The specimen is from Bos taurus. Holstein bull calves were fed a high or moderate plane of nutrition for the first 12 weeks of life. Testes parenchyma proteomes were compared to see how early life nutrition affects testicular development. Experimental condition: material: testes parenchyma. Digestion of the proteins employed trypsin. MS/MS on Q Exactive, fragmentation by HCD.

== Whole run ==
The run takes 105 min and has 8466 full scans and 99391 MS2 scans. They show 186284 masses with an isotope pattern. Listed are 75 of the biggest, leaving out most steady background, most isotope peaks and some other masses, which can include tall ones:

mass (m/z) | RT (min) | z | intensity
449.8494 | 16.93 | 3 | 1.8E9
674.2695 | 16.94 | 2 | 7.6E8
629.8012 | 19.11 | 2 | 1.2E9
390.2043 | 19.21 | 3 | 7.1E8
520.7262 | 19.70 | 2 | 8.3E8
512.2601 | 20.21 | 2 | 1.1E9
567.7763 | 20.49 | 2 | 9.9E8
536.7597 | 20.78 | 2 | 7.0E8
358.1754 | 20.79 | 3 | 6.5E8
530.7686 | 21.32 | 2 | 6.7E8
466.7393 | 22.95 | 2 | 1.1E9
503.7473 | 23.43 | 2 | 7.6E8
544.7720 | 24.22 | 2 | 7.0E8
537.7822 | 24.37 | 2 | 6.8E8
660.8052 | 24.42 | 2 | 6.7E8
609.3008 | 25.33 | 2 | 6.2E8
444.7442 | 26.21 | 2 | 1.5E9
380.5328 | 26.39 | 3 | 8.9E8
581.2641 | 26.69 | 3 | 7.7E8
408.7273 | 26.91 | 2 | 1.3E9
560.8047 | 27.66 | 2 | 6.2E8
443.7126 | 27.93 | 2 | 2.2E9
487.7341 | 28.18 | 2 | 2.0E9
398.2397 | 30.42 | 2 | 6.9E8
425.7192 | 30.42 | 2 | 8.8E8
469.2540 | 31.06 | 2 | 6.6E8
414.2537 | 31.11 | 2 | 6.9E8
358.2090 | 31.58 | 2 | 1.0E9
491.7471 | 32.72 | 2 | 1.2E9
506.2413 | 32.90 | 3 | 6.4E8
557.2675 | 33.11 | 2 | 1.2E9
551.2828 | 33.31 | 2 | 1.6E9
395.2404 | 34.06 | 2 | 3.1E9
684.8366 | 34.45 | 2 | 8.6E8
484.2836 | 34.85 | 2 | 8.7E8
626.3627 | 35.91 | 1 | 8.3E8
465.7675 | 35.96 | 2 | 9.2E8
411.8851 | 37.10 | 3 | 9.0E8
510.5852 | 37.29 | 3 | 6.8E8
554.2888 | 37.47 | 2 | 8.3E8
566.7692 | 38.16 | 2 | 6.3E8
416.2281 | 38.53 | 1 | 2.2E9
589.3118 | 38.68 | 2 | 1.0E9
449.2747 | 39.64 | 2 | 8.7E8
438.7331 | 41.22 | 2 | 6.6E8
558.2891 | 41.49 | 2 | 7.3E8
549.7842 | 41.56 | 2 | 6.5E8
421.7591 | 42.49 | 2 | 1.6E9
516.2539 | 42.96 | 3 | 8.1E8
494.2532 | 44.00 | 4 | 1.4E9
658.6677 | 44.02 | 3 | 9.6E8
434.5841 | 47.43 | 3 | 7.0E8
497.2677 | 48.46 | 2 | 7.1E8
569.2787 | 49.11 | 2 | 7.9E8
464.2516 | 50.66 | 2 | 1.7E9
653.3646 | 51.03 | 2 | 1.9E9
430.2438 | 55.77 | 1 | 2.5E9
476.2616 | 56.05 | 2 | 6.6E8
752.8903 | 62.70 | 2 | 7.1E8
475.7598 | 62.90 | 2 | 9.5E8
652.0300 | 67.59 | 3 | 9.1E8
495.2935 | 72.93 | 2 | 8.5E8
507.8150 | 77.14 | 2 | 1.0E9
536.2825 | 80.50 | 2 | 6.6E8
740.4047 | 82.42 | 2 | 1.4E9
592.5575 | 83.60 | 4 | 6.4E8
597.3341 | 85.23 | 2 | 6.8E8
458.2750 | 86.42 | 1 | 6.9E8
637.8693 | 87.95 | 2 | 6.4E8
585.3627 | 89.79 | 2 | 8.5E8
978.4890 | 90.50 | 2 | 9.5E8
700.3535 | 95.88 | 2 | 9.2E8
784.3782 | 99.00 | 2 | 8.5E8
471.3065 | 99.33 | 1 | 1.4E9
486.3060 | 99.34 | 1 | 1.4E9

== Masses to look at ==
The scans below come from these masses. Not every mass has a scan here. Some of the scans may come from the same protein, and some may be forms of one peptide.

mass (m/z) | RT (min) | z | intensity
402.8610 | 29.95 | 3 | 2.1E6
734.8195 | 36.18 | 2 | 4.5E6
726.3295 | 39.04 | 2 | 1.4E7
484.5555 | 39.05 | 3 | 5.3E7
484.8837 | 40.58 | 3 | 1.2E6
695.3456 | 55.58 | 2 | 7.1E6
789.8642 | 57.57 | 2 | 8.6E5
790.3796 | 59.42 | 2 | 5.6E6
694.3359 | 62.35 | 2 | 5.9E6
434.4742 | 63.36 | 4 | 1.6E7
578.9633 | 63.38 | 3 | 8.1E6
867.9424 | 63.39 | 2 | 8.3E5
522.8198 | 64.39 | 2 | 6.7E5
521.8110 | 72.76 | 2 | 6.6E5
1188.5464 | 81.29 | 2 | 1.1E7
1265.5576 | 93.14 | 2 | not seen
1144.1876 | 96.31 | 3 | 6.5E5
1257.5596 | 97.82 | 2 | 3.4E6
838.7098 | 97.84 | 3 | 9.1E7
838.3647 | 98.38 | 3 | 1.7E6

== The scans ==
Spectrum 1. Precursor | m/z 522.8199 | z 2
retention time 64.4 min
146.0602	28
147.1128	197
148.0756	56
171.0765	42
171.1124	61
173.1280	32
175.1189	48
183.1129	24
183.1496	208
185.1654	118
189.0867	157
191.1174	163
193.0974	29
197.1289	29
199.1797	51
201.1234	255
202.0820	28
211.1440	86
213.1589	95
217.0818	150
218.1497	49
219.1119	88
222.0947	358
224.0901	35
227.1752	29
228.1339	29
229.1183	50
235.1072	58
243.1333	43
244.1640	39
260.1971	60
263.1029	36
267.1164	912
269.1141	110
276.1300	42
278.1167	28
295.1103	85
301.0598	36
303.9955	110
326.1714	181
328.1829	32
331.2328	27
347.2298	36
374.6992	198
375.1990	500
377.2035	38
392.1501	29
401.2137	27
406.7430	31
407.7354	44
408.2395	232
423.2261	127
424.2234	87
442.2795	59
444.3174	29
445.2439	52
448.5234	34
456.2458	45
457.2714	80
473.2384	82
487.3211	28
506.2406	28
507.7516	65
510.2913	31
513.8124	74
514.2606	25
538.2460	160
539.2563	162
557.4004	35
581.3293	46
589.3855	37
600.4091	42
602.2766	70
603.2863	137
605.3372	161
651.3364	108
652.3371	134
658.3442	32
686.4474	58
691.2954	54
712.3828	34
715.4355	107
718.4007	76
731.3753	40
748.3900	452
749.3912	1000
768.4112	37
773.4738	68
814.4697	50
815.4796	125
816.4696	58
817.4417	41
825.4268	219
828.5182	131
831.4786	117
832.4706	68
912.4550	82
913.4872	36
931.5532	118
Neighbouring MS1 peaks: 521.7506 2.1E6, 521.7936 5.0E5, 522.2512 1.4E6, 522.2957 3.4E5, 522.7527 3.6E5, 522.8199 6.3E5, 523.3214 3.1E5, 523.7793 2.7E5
Sequence: LGTSELLLAK [0.90]
Protein: Arf-GAP with SH3 domain, ANK repeat and PH domain-containing protein 1 (ASAP1, O97902)
Explained peaks: y1 = 147.1128, b2 = 171.1124, y2-NH3 = 201.1234, y2 = 218.1497, a3 = 244.1640, y3 = 331.2328, y4 = 444.3174, y9-H2O^2 = 457.2714, prec-H2O^2 = 513.8124, y5 = 557.4004, y6 = 686.4474, y7 = 773.4738, y9 = 931.5532
Likely interfering peptide: MYPIDFEK (2+), giving b2 = 295.1103, y3 = 423.2261, y4 = 538.2460, y5 = 651.3364, y6 = 748.3900

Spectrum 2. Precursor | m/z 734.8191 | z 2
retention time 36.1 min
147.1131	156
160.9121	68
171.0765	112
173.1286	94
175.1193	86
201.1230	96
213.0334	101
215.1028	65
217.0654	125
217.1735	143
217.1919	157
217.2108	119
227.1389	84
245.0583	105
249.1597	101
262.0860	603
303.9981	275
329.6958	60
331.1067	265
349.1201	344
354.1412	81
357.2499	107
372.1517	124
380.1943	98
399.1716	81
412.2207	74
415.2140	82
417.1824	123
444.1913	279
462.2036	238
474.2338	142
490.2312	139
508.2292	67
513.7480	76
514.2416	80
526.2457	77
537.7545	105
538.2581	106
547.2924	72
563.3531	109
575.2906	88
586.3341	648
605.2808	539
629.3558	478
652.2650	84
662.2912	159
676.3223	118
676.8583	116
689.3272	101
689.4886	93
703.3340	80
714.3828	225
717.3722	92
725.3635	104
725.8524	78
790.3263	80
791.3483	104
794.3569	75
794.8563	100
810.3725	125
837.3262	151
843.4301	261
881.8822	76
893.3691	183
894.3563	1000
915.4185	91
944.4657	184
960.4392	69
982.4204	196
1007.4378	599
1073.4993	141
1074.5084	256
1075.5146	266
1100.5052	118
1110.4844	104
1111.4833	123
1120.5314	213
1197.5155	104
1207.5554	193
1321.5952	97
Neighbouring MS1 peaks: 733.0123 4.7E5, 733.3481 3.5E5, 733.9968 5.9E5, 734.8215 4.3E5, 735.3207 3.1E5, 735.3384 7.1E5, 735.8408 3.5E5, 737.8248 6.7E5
Sequence: no reliable match

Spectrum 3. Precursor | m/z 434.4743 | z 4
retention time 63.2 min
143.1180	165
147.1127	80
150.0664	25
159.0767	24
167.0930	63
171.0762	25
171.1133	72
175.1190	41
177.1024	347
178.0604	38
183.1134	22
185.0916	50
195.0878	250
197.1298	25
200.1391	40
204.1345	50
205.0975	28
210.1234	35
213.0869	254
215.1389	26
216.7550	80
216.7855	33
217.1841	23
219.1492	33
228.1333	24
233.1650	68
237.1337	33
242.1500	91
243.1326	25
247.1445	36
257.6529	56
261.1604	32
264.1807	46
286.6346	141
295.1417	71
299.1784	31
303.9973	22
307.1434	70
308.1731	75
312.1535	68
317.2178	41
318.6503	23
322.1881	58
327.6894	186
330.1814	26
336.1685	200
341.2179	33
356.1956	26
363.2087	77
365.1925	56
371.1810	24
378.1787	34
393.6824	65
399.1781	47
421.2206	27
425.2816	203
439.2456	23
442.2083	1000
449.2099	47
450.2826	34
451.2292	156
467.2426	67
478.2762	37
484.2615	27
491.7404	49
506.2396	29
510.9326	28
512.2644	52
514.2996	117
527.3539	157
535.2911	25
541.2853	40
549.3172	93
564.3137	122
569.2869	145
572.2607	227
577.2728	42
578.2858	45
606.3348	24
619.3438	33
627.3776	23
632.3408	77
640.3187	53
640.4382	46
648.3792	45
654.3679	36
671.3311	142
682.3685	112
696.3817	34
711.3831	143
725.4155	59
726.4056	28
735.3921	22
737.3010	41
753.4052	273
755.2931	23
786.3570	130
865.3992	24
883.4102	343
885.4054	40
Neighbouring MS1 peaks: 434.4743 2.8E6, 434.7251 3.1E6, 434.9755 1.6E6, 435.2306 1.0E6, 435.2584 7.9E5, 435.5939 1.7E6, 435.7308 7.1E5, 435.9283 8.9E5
Sequence: GFGHIGIAVPDVHGAC(+57.02)K [0.99]
Protein: Lactoylglutathione lyase (GLO1, A4FUZ1)
Explained peaks: int(IG-CO) = 143.1180, y1 = 147.1127, int(GH-CO) = 167.0930, int(IG) = 171.1133, a2 = 177.1024, int(PD-CO) = 185.0916, int(GH) = 195.0878, int(VP) = 197.1298, b2 = 205.0975, int(PD) = 213.0869, int(VH) = 237.1337, int(GIA) = 242.1500, y5^2 = 286.6346, y8^3 = 295.1417, y2 = 307.1434, int(GHI) = 308.1731, int(VPD) = 312.1535, y6^2 = 336.1685, int(GIAV) = 341.2179, int(GHIG) = 365.1925, a4 = 371.1810, y3 = 378.1787, y7^2 = 393.6824, b4 = 399.1781, y8^2 = 442.2083, y9^2 = 491.7404, int(PDVHG) = 506.2396, y15^3 = 510.9326, b5 = 512.2644, a6 = 541.2853, b6 = 569.2869, y5 = 572.2607, int(PDVHGA) = 577.2728, y6 = 671.3311, b7 = 682.3685, a8 = 725.4155, b8-H2O = 735.3921, b8 = 753.4052, y7 = 786.3570, y8-H2O = 865.3992, y8 = 883.4102

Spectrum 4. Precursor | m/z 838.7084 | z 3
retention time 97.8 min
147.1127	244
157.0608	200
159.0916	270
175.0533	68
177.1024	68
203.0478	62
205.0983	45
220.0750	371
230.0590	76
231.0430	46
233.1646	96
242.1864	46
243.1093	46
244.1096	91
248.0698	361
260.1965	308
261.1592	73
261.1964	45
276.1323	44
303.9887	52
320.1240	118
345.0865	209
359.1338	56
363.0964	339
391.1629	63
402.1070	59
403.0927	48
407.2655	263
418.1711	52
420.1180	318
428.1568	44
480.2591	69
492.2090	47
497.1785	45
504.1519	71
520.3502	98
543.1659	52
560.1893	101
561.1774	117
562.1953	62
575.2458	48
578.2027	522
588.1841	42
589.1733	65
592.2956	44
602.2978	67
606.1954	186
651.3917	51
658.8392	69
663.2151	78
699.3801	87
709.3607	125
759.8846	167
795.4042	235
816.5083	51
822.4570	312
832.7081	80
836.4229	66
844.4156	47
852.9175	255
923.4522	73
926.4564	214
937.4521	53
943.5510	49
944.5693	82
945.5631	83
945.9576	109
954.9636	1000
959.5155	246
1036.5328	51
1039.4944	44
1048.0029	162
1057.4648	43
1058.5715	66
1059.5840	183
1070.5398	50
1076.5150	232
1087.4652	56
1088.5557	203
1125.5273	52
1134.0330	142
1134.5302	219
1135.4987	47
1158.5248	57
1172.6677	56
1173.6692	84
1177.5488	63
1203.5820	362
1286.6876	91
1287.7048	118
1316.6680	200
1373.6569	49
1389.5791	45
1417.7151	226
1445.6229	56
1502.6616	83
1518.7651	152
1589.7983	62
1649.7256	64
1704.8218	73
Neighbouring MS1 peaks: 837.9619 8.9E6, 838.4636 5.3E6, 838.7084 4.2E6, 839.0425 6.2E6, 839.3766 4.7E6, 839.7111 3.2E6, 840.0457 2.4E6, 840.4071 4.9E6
Sequence: C(+57.02)SDGWGFDATTLDEHGNMLFLK [0.99]
Protein: Hemopexin (HPX, Q3SZV7)
Explained peaks: y1 = 147.1127, immonium W = 159.0916, int(GF-CO) = 177.1024, int(GF) = 205.0983, a2 = 220.0750, b2-H2O = 230.0590, int(LF-CO) = 233.1646, y2-H2O = 242.1864, int(GW) = 244.1096, b2 = 248.0698, y2 = 260.1965, int(LF) = 261.1592, int(GFD) = 320.1240, b3-H2O = 345.0865, int(DGW) = 359.1338, b3 = 363.0964, int(GFDA) = 391.1629, b4-H2O = 402.1070, y3 = 407.2655, b4 = 420.1180, y8^2 = 480.2591, y4 = 520.3502, a5 = 578.2027, b5-H2O = 588.1841, y10^2 = 602.2978, b5 = 606.1954, y5 = 651.3917, y11^2 = 658.8392, b6 = 663.2151, y12^2 = 709.3607, y13^2 = 759.8846, y14^2 = 795.4042, y7 = 822.4570, prec-H2O^3 = 832.7081, y15^2 = 852.9175, y16^2 = 926.4564, y17-H2O^2 = 945.9576, y17^2 = 954.9636, y8 = 959.5155, y18-NH3^2 = 1039.4944, y18^2 = 1048.0029, y9-H2O = 1070.5398, y19^2 = 1076.5150, y9 = 1088.5557, y20^2 = 1134.0330, y20^2 iso1 = 1134.5302, y21^2 = 1177.5488, y10 = 1203.5820, y11 = 1316.6680, y12 = 1417.7151, y13 = 1518.7651, y14 = 1589.7983, y15 = 1704.8218

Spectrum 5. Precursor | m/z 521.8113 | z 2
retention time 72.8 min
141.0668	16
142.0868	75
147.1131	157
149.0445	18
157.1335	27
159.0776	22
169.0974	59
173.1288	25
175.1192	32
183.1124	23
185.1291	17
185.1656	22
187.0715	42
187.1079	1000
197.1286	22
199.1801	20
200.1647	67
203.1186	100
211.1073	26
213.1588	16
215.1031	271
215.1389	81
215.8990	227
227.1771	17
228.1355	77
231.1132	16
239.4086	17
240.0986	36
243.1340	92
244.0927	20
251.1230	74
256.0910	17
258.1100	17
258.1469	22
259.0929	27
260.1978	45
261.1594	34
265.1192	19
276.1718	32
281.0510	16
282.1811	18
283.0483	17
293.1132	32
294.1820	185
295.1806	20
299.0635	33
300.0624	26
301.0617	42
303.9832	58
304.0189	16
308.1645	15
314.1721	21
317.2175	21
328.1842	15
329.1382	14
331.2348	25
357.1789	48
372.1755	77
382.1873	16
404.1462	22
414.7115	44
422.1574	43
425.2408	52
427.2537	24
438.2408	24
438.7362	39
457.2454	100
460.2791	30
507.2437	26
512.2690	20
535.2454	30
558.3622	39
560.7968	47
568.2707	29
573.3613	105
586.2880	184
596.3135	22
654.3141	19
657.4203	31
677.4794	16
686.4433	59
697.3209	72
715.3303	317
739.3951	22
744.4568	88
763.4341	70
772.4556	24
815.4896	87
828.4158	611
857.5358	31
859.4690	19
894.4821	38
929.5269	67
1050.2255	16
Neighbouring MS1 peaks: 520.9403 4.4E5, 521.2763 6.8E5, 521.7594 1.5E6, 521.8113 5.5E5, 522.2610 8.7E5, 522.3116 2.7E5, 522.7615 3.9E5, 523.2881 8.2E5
Sequence: LNELLEAIK [0.90]
Protein: Arf-GAP with SH3 domain, ANK repeat and PH domain-containing protein 1 (ASAP1, O97902)
Explained peaks: y1 = 147.1131, b2-NH3 = 211.1073, b2 = 228.1355, y2 = 260.1978, y3 = 331.2348, b3 = 357.1789, y4 = 460.2791, y5 = 573.3613, y6 = 686.4433, y7 = 815.4896, y8 = 929.5269
Likely interfering peptide: DVIEEYFK (2+), giving b2 = 215.1031, y2 = 294.1820, y3 = 457.2454, y4 = 586.2880, y5 = 715.3303, y6 = 828.4158

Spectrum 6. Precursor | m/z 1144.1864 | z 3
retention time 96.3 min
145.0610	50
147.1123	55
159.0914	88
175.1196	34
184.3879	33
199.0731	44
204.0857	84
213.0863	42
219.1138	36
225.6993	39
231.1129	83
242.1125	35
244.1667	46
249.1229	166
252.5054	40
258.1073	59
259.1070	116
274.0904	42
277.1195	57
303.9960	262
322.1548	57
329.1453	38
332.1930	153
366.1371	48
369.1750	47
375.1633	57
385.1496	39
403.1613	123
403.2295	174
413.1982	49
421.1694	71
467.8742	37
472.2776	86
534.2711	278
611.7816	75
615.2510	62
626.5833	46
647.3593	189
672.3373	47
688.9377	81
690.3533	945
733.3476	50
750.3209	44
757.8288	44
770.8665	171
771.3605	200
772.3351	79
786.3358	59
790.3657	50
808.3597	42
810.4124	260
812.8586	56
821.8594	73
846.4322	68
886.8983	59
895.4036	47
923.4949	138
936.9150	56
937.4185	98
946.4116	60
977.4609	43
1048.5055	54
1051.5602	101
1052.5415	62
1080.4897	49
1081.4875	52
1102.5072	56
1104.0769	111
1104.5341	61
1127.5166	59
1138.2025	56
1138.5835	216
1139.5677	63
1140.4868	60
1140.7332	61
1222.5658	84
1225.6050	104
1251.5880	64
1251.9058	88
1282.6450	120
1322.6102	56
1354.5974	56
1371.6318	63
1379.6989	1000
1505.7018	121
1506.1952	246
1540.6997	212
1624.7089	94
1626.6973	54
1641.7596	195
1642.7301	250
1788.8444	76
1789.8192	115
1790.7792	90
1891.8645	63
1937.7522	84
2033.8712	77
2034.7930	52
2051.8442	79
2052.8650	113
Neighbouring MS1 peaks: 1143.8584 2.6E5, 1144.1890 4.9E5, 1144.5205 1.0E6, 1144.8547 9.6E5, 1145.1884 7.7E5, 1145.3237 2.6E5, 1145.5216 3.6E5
Sequence: not identified

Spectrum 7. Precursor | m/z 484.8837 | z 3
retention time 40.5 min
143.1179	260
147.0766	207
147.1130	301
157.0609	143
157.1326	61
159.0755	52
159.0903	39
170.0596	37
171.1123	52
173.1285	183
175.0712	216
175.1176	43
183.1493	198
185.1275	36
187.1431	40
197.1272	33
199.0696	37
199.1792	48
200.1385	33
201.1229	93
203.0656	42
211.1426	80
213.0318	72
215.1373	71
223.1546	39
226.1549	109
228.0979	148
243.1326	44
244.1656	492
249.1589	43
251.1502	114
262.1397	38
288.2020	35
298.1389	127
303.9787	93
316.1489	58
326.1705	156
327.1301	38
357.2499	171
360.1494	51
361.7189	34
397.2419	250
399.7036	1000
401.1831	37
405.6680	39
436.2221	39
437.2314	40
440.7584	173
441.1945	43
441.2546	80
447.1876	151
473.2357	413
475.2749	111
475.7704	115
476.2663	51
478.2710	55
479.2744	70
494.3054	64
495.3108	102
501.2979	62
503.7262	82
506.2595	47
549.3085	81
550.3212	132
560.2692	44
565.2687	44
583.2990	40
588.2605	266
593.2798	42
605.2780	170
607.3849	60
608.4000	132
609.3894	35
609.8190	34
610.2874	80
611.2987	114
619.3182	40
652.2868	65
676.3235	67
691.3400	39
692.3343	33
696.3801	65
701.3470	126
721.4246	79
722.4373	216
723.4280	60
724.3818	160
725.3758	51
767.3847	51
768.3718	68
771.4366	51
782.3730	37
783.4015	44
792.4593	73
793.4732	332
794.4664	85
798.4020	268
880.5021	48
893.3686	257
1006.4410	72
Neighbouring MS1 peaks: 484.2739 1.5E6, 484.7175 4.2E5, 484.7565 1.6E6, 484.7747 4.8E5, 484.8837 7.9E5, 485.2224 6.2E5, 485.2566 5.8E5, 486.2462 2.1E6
Sequence: none found

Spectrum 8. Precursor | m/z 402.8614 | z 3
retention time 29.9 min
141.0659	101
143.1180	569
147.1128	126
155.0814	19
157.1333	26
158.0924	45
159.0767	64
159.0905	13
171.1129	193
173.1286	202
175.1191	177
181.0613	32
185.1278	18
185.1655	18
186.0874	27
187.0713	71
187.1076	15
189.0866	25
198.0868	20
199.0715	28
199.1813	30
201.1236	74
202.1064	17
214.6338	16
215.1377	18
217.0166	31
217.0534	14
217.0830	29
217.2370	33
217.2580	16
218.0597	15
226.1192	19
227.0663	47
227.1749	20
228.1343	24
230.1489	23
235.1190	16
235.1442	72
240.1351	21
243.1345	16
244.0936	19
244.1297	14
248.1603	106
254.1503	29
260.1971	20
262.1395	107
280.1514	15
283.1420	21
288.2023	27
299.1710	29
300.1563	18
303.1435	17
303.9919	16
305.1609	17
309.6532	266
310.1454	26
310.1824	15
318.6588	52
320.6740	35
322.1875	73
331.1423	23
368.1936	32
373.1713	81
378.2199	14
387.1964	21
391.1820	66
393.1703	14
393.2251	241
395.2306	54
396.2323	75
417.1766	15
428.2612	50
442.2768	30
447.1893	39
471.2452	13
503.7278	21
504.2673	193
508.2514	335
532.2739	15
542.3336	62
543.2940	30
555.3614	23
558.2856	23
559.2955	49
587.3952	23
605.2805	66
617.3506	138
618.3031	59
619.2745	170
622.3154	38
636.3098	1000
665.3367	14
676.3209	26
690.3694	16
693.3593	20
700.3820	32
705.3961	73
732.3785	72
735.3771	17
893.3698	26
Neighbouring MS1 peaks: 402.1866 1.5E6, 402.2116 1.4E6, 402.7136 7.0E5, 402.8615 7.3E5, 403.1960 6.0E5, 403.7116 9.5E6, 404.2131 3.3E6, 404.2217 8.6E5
Sequence: SLLGC(+57.02)APHQHS [0.35]
Protein: Hemopexin (HPX, Q3SZV7), if the peptide is right
Explained peaks: a2 = 173.1286, y3^2 = 186.0874, b2 = 201.1236, y5^2 = 303.1435, y8^2 = 447.1893, y9^2 = 503.7278, y5 = 605.2805, y6 = 676.3209, y8 = 893.3698

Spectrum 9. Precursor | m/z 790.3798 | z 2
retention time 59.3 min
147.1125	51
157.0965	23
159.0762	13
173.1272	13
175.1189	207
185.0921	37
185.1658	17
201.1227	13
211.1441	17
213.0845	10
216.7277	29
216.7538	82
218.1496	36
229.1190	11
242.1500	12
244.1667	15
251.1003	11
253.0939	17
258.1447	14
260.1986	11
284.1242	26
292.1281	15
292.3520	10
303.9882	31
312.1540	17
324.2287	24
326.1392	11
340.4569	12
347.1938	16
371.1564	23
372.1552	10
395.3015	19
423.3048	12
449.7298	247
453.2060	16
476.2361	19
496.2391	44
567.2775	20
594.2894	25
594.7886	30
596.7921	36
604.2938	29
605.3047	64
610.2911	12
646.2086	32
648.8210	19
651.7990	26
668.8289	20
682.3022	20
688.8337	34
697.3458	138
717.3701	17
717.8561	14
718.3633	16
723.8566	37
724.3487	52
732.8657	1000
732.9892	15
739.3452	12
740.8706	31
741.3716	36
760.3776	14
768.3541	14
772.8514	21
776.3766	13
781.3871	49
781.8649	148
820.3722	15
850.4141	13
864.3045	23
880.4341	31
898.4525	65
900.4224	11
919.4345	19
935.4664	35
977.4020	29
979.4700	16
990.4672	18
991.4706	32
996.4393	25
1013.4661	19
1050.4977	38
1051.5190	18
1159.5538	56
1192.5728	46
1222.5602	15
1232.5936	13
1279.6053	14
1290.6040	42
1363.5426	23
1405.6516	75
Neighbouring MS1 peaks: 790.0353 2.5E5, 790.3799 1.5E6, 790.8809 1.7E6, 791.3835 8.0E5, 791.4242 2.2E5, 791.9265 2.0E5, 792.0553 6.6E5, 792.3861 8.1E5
Sequence: DAPSPVDAAFRYDR [0.99]
Protein: Hemopexin (HPX, Q3SZV7)
Explained peaks: int(PS-CO) = 157.0965, a2 = 159.0762, y1 = 175.1189, int(PS) = 185.0921, b3 = 284.1242, int(PVD) = 312.1540, b4 = 371.1564, y7^2 = 449.7298, y3 = 453.2060, int(PSPVD) = 496.2391, b6 = 567.2775, y10-NH3^2 = 596.7921, y10^2 = 605.3047, y11^2 = 648.8210, b7 = 682.3022, y12-NH3^2 = 688.8337, y12^2 = 697.3458, y13-H2O^2 = 723.8566, y13-NH3^2 = 724.3487, y13^2 = 732.8657, y5-NH3 = 739.3452, prec-NH3^2 = 781.8649, y7-H2O = 880.4341, y7 = 898.4525, y10-NH3 = 1192.5728, y11-NH3 = 1279.6053, b12 = 1290.6040

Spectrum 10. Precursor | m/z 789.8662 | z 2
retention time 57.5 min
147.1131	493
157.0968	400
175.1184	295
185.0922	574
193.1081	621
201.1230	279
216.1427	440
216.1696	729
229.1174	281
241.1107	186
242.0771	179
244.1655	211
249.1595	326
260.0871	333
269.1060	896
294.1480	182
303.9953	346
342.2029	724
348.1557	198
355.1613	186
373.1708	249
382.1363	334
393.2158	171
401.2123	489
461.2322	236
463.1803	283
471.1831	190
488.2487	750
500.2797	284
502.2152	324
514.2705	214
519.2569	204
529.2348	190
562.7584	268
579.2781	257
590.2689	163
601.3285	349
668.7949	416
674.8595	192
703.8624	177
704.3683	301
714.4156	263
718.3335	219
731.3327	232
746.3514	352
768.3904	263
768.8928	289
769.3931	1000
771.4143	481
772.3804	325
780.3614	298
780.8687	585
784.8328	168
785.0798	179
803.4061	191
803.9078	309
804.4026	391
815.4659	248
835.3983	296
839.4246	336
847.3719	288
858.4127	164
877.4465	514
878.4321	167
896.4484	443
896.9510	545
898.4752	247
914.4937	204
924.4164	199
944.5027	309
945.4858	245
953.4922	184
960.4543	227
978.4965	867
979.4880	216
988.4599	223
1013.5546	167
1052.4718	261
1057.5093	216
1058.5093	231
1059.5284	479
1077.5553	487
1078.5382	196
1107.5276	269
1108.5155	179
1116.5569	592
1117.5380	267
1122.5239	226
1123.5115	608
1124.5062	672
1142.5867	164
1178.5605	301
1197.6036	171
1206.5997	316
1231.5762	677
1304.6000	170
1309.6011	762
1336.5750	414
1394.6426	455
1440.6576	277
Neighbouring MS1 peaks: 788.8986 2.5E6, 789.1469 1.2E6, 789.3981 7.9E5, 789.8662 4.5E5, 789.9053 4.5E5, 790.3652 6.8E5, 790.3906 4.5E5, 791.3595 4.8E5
Sequence: SPYDGDETLLSPER [0.99]
Protein: Queuine tRNA-ribosyltransferase catalytic subunit 1 (QTRT1, F1MCU6)
Explained peaks: a2 = 157.0968, y1 = 175.1184, b2 = 185.0922, b3 = 348.1557, y3 = 401.2123, b4 = 463.1803, y4 = 488.2487, y5 = 601.3285, y6 = 714.4156, y13^2 = 746.3514, prec-H2O^2 = 780.8687, y7 = 815.4659, y8 = 944.5027, y9 = 1059.5284, y10 = 1116.5569, y11 = 1231.5762, y12 = 1394.6426

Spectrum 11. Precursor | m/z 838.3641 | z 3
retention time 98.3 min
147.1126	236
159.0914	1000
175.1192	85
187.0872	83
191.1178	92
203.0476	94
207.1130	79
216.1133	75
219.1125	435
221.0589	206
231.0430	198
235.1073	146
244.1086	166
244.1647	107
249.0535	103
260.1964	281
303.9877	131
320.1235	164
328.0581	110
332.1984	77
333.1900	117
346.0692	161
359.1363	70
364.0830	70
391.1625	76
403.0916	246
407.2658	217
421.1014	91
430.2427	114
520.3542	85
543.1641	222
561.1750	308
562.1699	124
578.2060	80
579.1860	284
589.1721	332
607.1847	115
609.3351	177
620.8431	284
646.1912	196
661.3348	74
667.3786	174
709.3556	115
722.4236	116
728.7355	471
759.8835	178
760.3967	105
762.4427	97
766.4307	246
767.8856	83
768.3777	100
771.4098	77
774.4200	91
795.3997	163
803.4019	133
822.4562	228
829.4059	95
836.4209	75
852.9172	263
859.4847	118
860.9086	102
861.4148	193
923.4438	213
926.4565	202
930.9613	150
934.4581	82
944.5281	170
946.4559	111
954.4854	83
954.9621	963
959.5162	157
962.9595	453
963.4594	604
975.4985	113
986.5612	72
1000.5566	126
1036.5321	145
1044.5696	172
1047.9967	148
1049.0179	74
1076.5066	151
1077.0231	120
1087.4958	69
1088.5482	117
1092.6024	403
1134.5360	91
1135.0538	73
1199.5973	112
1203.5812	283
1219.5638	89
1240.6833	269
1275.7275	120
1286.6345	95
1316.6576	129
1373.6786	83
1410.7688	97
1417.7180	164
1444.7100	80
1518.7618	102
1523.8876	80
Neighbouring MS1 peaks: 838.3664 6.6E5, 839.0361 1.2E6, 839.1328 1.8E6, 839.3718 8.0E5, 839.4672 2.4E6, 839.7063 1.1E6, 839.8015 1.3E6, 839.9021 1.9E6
Relative to scan 4, the neutral mass is about 1.03 Da lighter. The peaks in common include that scan's y12, y12^2, y13, y13^2, y14^2, y15^2, y16^2 and y17^2.
Sequence: C(+39.99)SDGW(+15.99)GFDATTLDEHGNMLFLK [0.75]
Protein: Hemopexin (HPX, Q3SZV7), if the peptide is right
Explained peaks: y1 = 147.1126, immonium W = 159.0914, a2 = 203.0476, b2 = 231.0430, y2 = 260.1964, int(GFD) = 320.1235, b3-H2O = 328.0581, b3 = 346.0692, int(GFDA) = 391.1625, b4 = 403.0916, y3 = 407.2658, y4 = 520.3542, y12^2 = 709.3556, y13^2 = 759.8835, y14^2 = 795.3997, y7 = 822.4562, y15^2 = 852.9172, y16^2 = 926.4565, y17-NH3^2 = 946.4559, y17^2 = 954.9621, y8 = 959.5162, y9 = 1088.5482, y10 = 1203.5812, y11 = 1316.6576, y12 = 1417.7180, y13 = 1518.7618

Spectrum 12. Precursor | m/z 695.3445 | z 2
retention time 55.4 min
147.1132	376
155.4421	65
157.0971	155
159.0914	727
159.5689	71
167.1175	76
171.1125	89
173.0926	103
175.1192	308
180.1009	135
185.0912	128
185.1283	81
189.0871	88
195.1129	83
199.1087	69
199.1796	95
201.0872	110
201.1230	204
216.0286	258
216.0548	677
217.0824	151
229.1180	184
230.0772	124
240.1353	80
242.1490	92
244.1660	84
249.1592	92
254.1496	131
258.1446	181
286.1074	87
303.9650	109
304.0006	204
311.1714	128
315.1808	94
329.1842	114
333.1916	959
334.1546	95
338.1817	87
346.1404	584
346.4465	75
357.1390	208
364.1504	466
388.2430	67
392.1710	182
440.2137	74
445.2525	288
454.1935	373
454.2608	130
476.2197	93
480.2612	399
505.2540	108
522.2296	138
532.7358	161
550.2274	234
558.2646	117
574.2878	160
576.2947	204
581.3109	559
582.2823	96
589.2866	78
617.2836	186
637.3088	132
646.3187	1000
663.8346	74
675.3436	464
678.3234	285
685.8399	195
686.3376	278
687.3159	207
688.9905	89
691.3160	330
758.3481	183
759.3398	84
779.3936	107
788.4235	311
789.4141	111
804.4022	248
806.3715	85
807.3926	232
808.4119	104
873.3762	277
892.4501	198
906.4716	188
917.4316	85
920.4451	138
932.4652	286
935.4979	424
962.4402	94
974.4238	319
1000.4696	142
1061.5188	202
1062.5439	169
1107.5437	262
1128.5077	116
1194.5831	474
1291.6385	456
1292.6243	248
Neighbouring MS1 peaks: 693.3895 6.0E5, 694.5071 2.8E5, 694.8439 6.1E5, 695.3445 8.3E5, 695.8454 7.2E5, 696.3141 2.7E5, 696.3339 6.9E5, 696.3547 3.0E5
Sequence: GVTAEQLDALGC(+57.02)R [0.90]
Protein: Queuine tRNA-ribosyltransferase catalytic subunit 1 (QTRT1, F1MCU6)
Explained peaks: b2 = 157.0971, y1 = 175.1192, b3-H2O = 240.1353, b3 = 258.1446, b4-H2O = 311.1714, b4 = 329.1842, y3 = 392.1710, b5-H2O = 440.2137, y4 = 505.2540, y10-NH3^2 = 558.2646, y5 = 576.2947, prec-H2O^2 = 686.3376, y6 = 691.3160, y7 = 804.4022, y8 = 932.4652, y9 = 1061.5188

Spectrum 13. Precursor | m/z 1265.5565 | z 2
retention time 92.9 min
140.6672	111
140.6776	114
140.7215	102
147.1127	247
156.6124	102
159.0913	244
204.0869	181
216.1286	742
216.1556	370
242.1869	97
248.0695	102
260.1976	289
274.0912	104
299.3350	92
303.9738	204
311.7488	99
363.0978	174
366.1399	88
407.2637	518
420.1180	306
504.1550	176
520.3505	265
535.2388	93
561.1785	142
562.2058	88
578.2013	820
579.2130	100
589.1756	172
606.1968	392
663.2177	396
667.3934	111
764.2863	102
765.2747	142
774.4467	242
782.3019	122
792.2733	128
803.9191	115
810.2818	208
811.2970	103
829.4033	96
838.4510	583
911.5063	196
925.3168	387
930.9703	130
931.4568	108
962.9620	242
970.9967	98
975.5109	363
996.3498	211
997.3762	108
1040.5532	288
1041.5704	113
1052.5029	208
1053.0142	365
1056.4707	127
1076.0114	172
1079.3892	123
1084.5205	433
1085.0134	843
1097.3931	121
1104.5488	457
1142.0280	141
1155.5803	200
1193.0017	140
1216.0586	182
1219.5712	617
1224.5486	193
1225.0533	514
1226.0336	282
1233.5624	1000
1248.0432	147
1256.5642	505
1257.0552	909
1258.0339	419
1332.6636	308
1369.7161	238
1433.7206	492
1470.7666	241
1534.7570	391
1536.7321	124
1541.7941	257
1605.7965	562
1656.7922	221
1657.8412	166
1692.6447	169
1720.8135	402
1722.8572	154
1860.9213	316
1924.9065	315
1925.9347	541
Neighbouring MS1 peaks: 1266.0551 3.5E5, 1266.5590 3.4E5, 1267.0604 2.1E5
Against scan 4, this peptide measures about 16.00 Da heavier. Recurring here: that scan's b3, b4, b5, b6, y1, y2, y3 and y4. Moved by the same mass: that scan's y5 to 667.3934, y7 to 838.4510, y8 to 975.5109, y9 to 1104.5488, y10 to 1219.5712.
Sequence: C(+57.02)SDGWGFDATTLDEHGNM(+15.99)LFLK [0.99]
Protein: Hemopexin (HPX, Q3SZV7)
Explained peaks: y1 = 147.1127, immonium W = 159.0913, y2-H2O = 242.1869, b2 = 248.0695, y2 = 260.1976, b3 = 363.0978, y3 = 407.2637, b4 = 420.1180, y4 = 520.3505, a5 = 578.2013, b5 = 606.1968, b6 = 663.2177, y5 = 667.3934, y7-CH4SO = 774.4467, b7-H2O = 792.2733, b7 = 810.2818, y7 = 838.4510, y8-CH4SO = 911.5063, b8 = 925.3168, y17^2 = 962.9620, y8 = 975.5109, b9 = 996.3498, b18-NH3^2 = 997.3762, y9-CH4SO = 1040.5532, y19-CH4SO^2 = 1052.5029, y19-NH3^2 = 1076.0114, b10-H2O = 1079.3892, y19^2 = 1084.5205, y19^2 iso1 = 1085.0134, b10 = 1097.3931, y9 = 1104.5488, y20^2 = 1142.0280, y10-CH4SO = 1155.5803, y10 = 1219.5712, prec-CH4SO^2 = 1233.5624, prec-H2O^2 = 1256.5642, prec-NH3^2 = 1257.0552, y11 = 1332.6636, y12-CH4SO = 1369.7161, y12 = 1433.7206, y13-CH4SO = 1470.7666, y13 = 1534.7570, y14-CH4SO = 1541.7941, y14 = 1605.7965, b15 = 1692.6447, y15 = 1720.8135, y17-CH4SO = 1860.9213, y17 = 1924.9065

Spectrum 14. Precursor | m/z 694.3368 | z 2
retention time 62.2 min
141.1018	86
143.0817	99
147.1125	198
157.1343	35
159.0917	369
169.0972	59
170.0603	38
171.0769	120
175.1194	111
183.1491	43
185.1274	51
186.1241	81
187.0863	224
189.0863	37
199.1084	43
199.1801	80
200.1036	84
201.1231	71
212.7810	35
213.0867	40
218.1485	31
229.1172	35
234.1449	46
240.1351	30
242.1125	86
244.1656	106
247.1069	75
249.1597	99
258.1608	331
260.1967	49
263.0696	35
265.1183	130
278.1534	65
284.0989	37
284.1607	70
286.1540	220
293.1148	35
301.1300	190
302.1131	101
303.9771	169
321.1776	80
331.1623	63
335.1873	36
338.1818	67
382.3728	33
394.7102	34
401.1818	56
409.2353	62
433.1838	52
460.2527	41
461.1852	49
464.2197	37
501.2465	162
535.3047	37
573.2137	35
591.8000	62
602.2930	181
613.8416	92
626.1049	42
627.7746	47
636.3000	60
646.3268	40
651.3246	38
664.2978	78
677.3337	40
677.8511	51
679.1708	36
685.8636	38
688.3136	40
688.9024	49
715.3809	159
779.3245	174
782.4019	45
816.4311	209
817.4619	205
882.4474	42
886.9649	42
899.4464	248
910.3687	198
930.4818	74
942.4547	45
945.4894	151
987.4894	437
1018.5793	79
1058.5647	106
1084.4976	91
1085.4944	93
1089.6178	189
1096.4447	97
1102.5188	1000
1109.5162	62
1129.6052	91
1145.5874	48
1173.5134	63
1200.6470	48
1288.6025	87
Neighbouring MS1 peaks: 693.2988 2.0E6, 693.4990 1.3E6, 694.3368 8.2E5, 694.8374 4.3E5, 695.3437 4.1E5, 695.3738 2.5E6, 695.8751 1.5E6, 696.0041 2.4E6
Sequence: VWDGNTLTYYR [0.99]
Protein: Complement component C9 (C9, Q3MHN2)
Explained peaks: immonium W = 159.0917, y1 = 175.1194, a2 = 258.1608, b2 = 286.1540, y2 = 338.1818, b3 = 401.1818, y3 = 501.2465, y4 = 602.2930, y10-NH3^2 = 636.3000, y5 = 715.3809, y6 = 816.4311, y7 = 930.4818, y8 = 987.4894, y9-H2O = 1084.4976, y9-NH3 = 1085.4944, y9 = 1102.5188, y10 = 1288.6025
Likely interfering peptide: STAALEEDAQILK (2+), giving y1 = 147.1125, b2 = 189.0863, y2 = 260.1967, b4 = 331.1623, y8 = 945.4894, y10 = 1129.6052, y11 = 1200.6470

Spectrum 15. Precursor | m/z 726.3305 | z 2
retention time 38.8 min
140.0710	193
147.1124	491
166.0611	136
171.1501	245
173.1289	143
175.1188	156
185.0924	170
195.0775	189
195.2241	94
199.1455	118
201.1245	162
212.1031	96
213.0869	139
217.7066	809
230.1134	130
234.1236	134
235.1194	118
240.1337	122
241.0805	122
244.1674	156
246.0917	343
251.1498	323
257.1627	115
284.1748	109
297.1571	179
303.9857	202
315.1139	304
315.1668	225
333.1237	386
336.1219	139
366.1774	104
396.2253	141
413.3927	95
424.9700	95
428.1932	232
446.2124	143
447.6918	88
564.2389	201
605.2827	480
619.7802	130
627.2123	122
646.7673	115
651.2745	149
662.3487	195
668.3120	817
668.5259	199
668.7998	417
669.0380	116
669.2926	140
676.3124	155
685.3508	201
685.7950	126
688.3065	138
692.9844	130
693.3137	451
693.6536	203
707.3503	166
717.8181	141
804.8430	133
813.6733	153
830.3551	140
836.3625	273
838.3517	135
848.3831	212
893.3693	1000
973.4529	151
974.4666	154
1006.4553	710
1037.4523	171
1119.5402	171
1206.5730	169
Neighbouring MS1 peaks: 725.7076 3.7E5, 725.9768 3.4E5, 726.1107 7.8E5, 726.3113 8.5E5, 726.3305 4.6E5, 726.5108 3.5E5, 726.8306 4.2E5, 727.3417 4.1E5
Sequence: MNSLLGC(+57.02)APHQHS [0.99]
Protein: Hemopexin (HPX, Q3SZV7)
Explained peaks: b2 = 246.0917, int(NSL-H2O) = 297.1571, b3-H2O = 315.1139, int(NSL) = 315.1668, b3 = 333.1237, b4-H2O = 428.1932, b4 = 446.2124, y5 = 605.2827, y6 = 676.3124, prec-NH3^2 = 717.8181, b8-NH3 = 830.3551, y8 = 893.3693, y9 = 1006.4553, y10 = 1119.5402, y11 = 1206.5730

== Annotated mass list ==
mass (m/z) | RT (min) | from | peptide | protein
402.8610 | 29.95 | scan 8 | SLLGC(+57.02)APHQHS (only a guess) | HPX, if the peptide is right
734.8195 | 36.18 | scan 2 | unassigned | -
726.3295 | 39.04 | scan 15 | MNSLLGC(+57.02)APHQHS | HPX
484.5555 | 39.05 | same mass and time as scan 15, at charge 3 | MNSLLGC(+57.02)APHQHS | HPX
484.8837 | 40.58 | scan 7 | unassigned | -
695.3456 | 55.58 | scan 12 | GVTAEQLDALGC(+57.02)R | QTRT1
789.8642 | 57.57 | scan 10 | SPYDGDETLLSPER | QTRT1
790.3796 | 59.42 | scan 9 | DAPSPVDAAFRYDR | HPX
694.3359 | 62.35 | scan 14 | VWDGNTLTYYR | C9
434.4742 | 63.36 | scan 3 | GFGHIGIAVPDVHGAC(+57.02)K | GLO1
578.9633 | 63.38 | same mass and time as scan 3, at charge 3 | GFGHIGIAVPDVHGAC(+57.02)K | GLO1
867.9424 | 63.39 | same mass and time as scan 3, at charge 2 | GFGHIGIAVPDVHGAC(+57.02)K | GLO1
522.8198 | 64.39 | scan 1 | LGTSELLLAK | ASAP1
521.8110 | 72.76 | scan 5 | LNELLEAIK | ASAP1
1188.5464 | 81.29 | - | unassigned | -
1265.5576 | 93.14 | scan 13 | C(+57.02)SDGWGFDATTLDEHGNM(+15.99)LFLK | HPX
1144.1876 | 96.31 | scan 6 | unassigned | -
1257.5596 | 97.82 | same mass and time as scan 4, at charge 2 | C(+57.02)SDGWGFDATTLDEHGNMLFLK | HPX
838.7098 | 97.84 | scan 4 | C(+57.02)SDGWGFDATTLDEHGNMLFLK | HPX
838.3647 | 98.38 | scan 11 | C(+39.99)SDGW(+15.99)GFDATTLDEHGNMLFLK (uncertain) | HPX, if the peptide is right

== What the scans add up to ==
- Scans 1 and 5: 2 peptides of Arf-GAP with SH3 domain, ANK repeat and PH domain-containing protein 1 (ASAP1, O97902). These scans cover residues 502-511 and 567-575 of its 1129 residues.
- Scans 4, 9, 13 and 15: 3 peptides of Hemopexin (HPX, Q3SZV7). These scans cover residues 52-73, 94-107 and 447-459 of its 459 residues. Scans 8 and 11 may belong here too.
- Scans 10 and 12: 2 peptides of Queuine tRNA-ribosyltransferase catalytic subunit 1 (QTRT1, F1MCU6). These scans cover residues 56-68 and 129-142 of its 384 residues.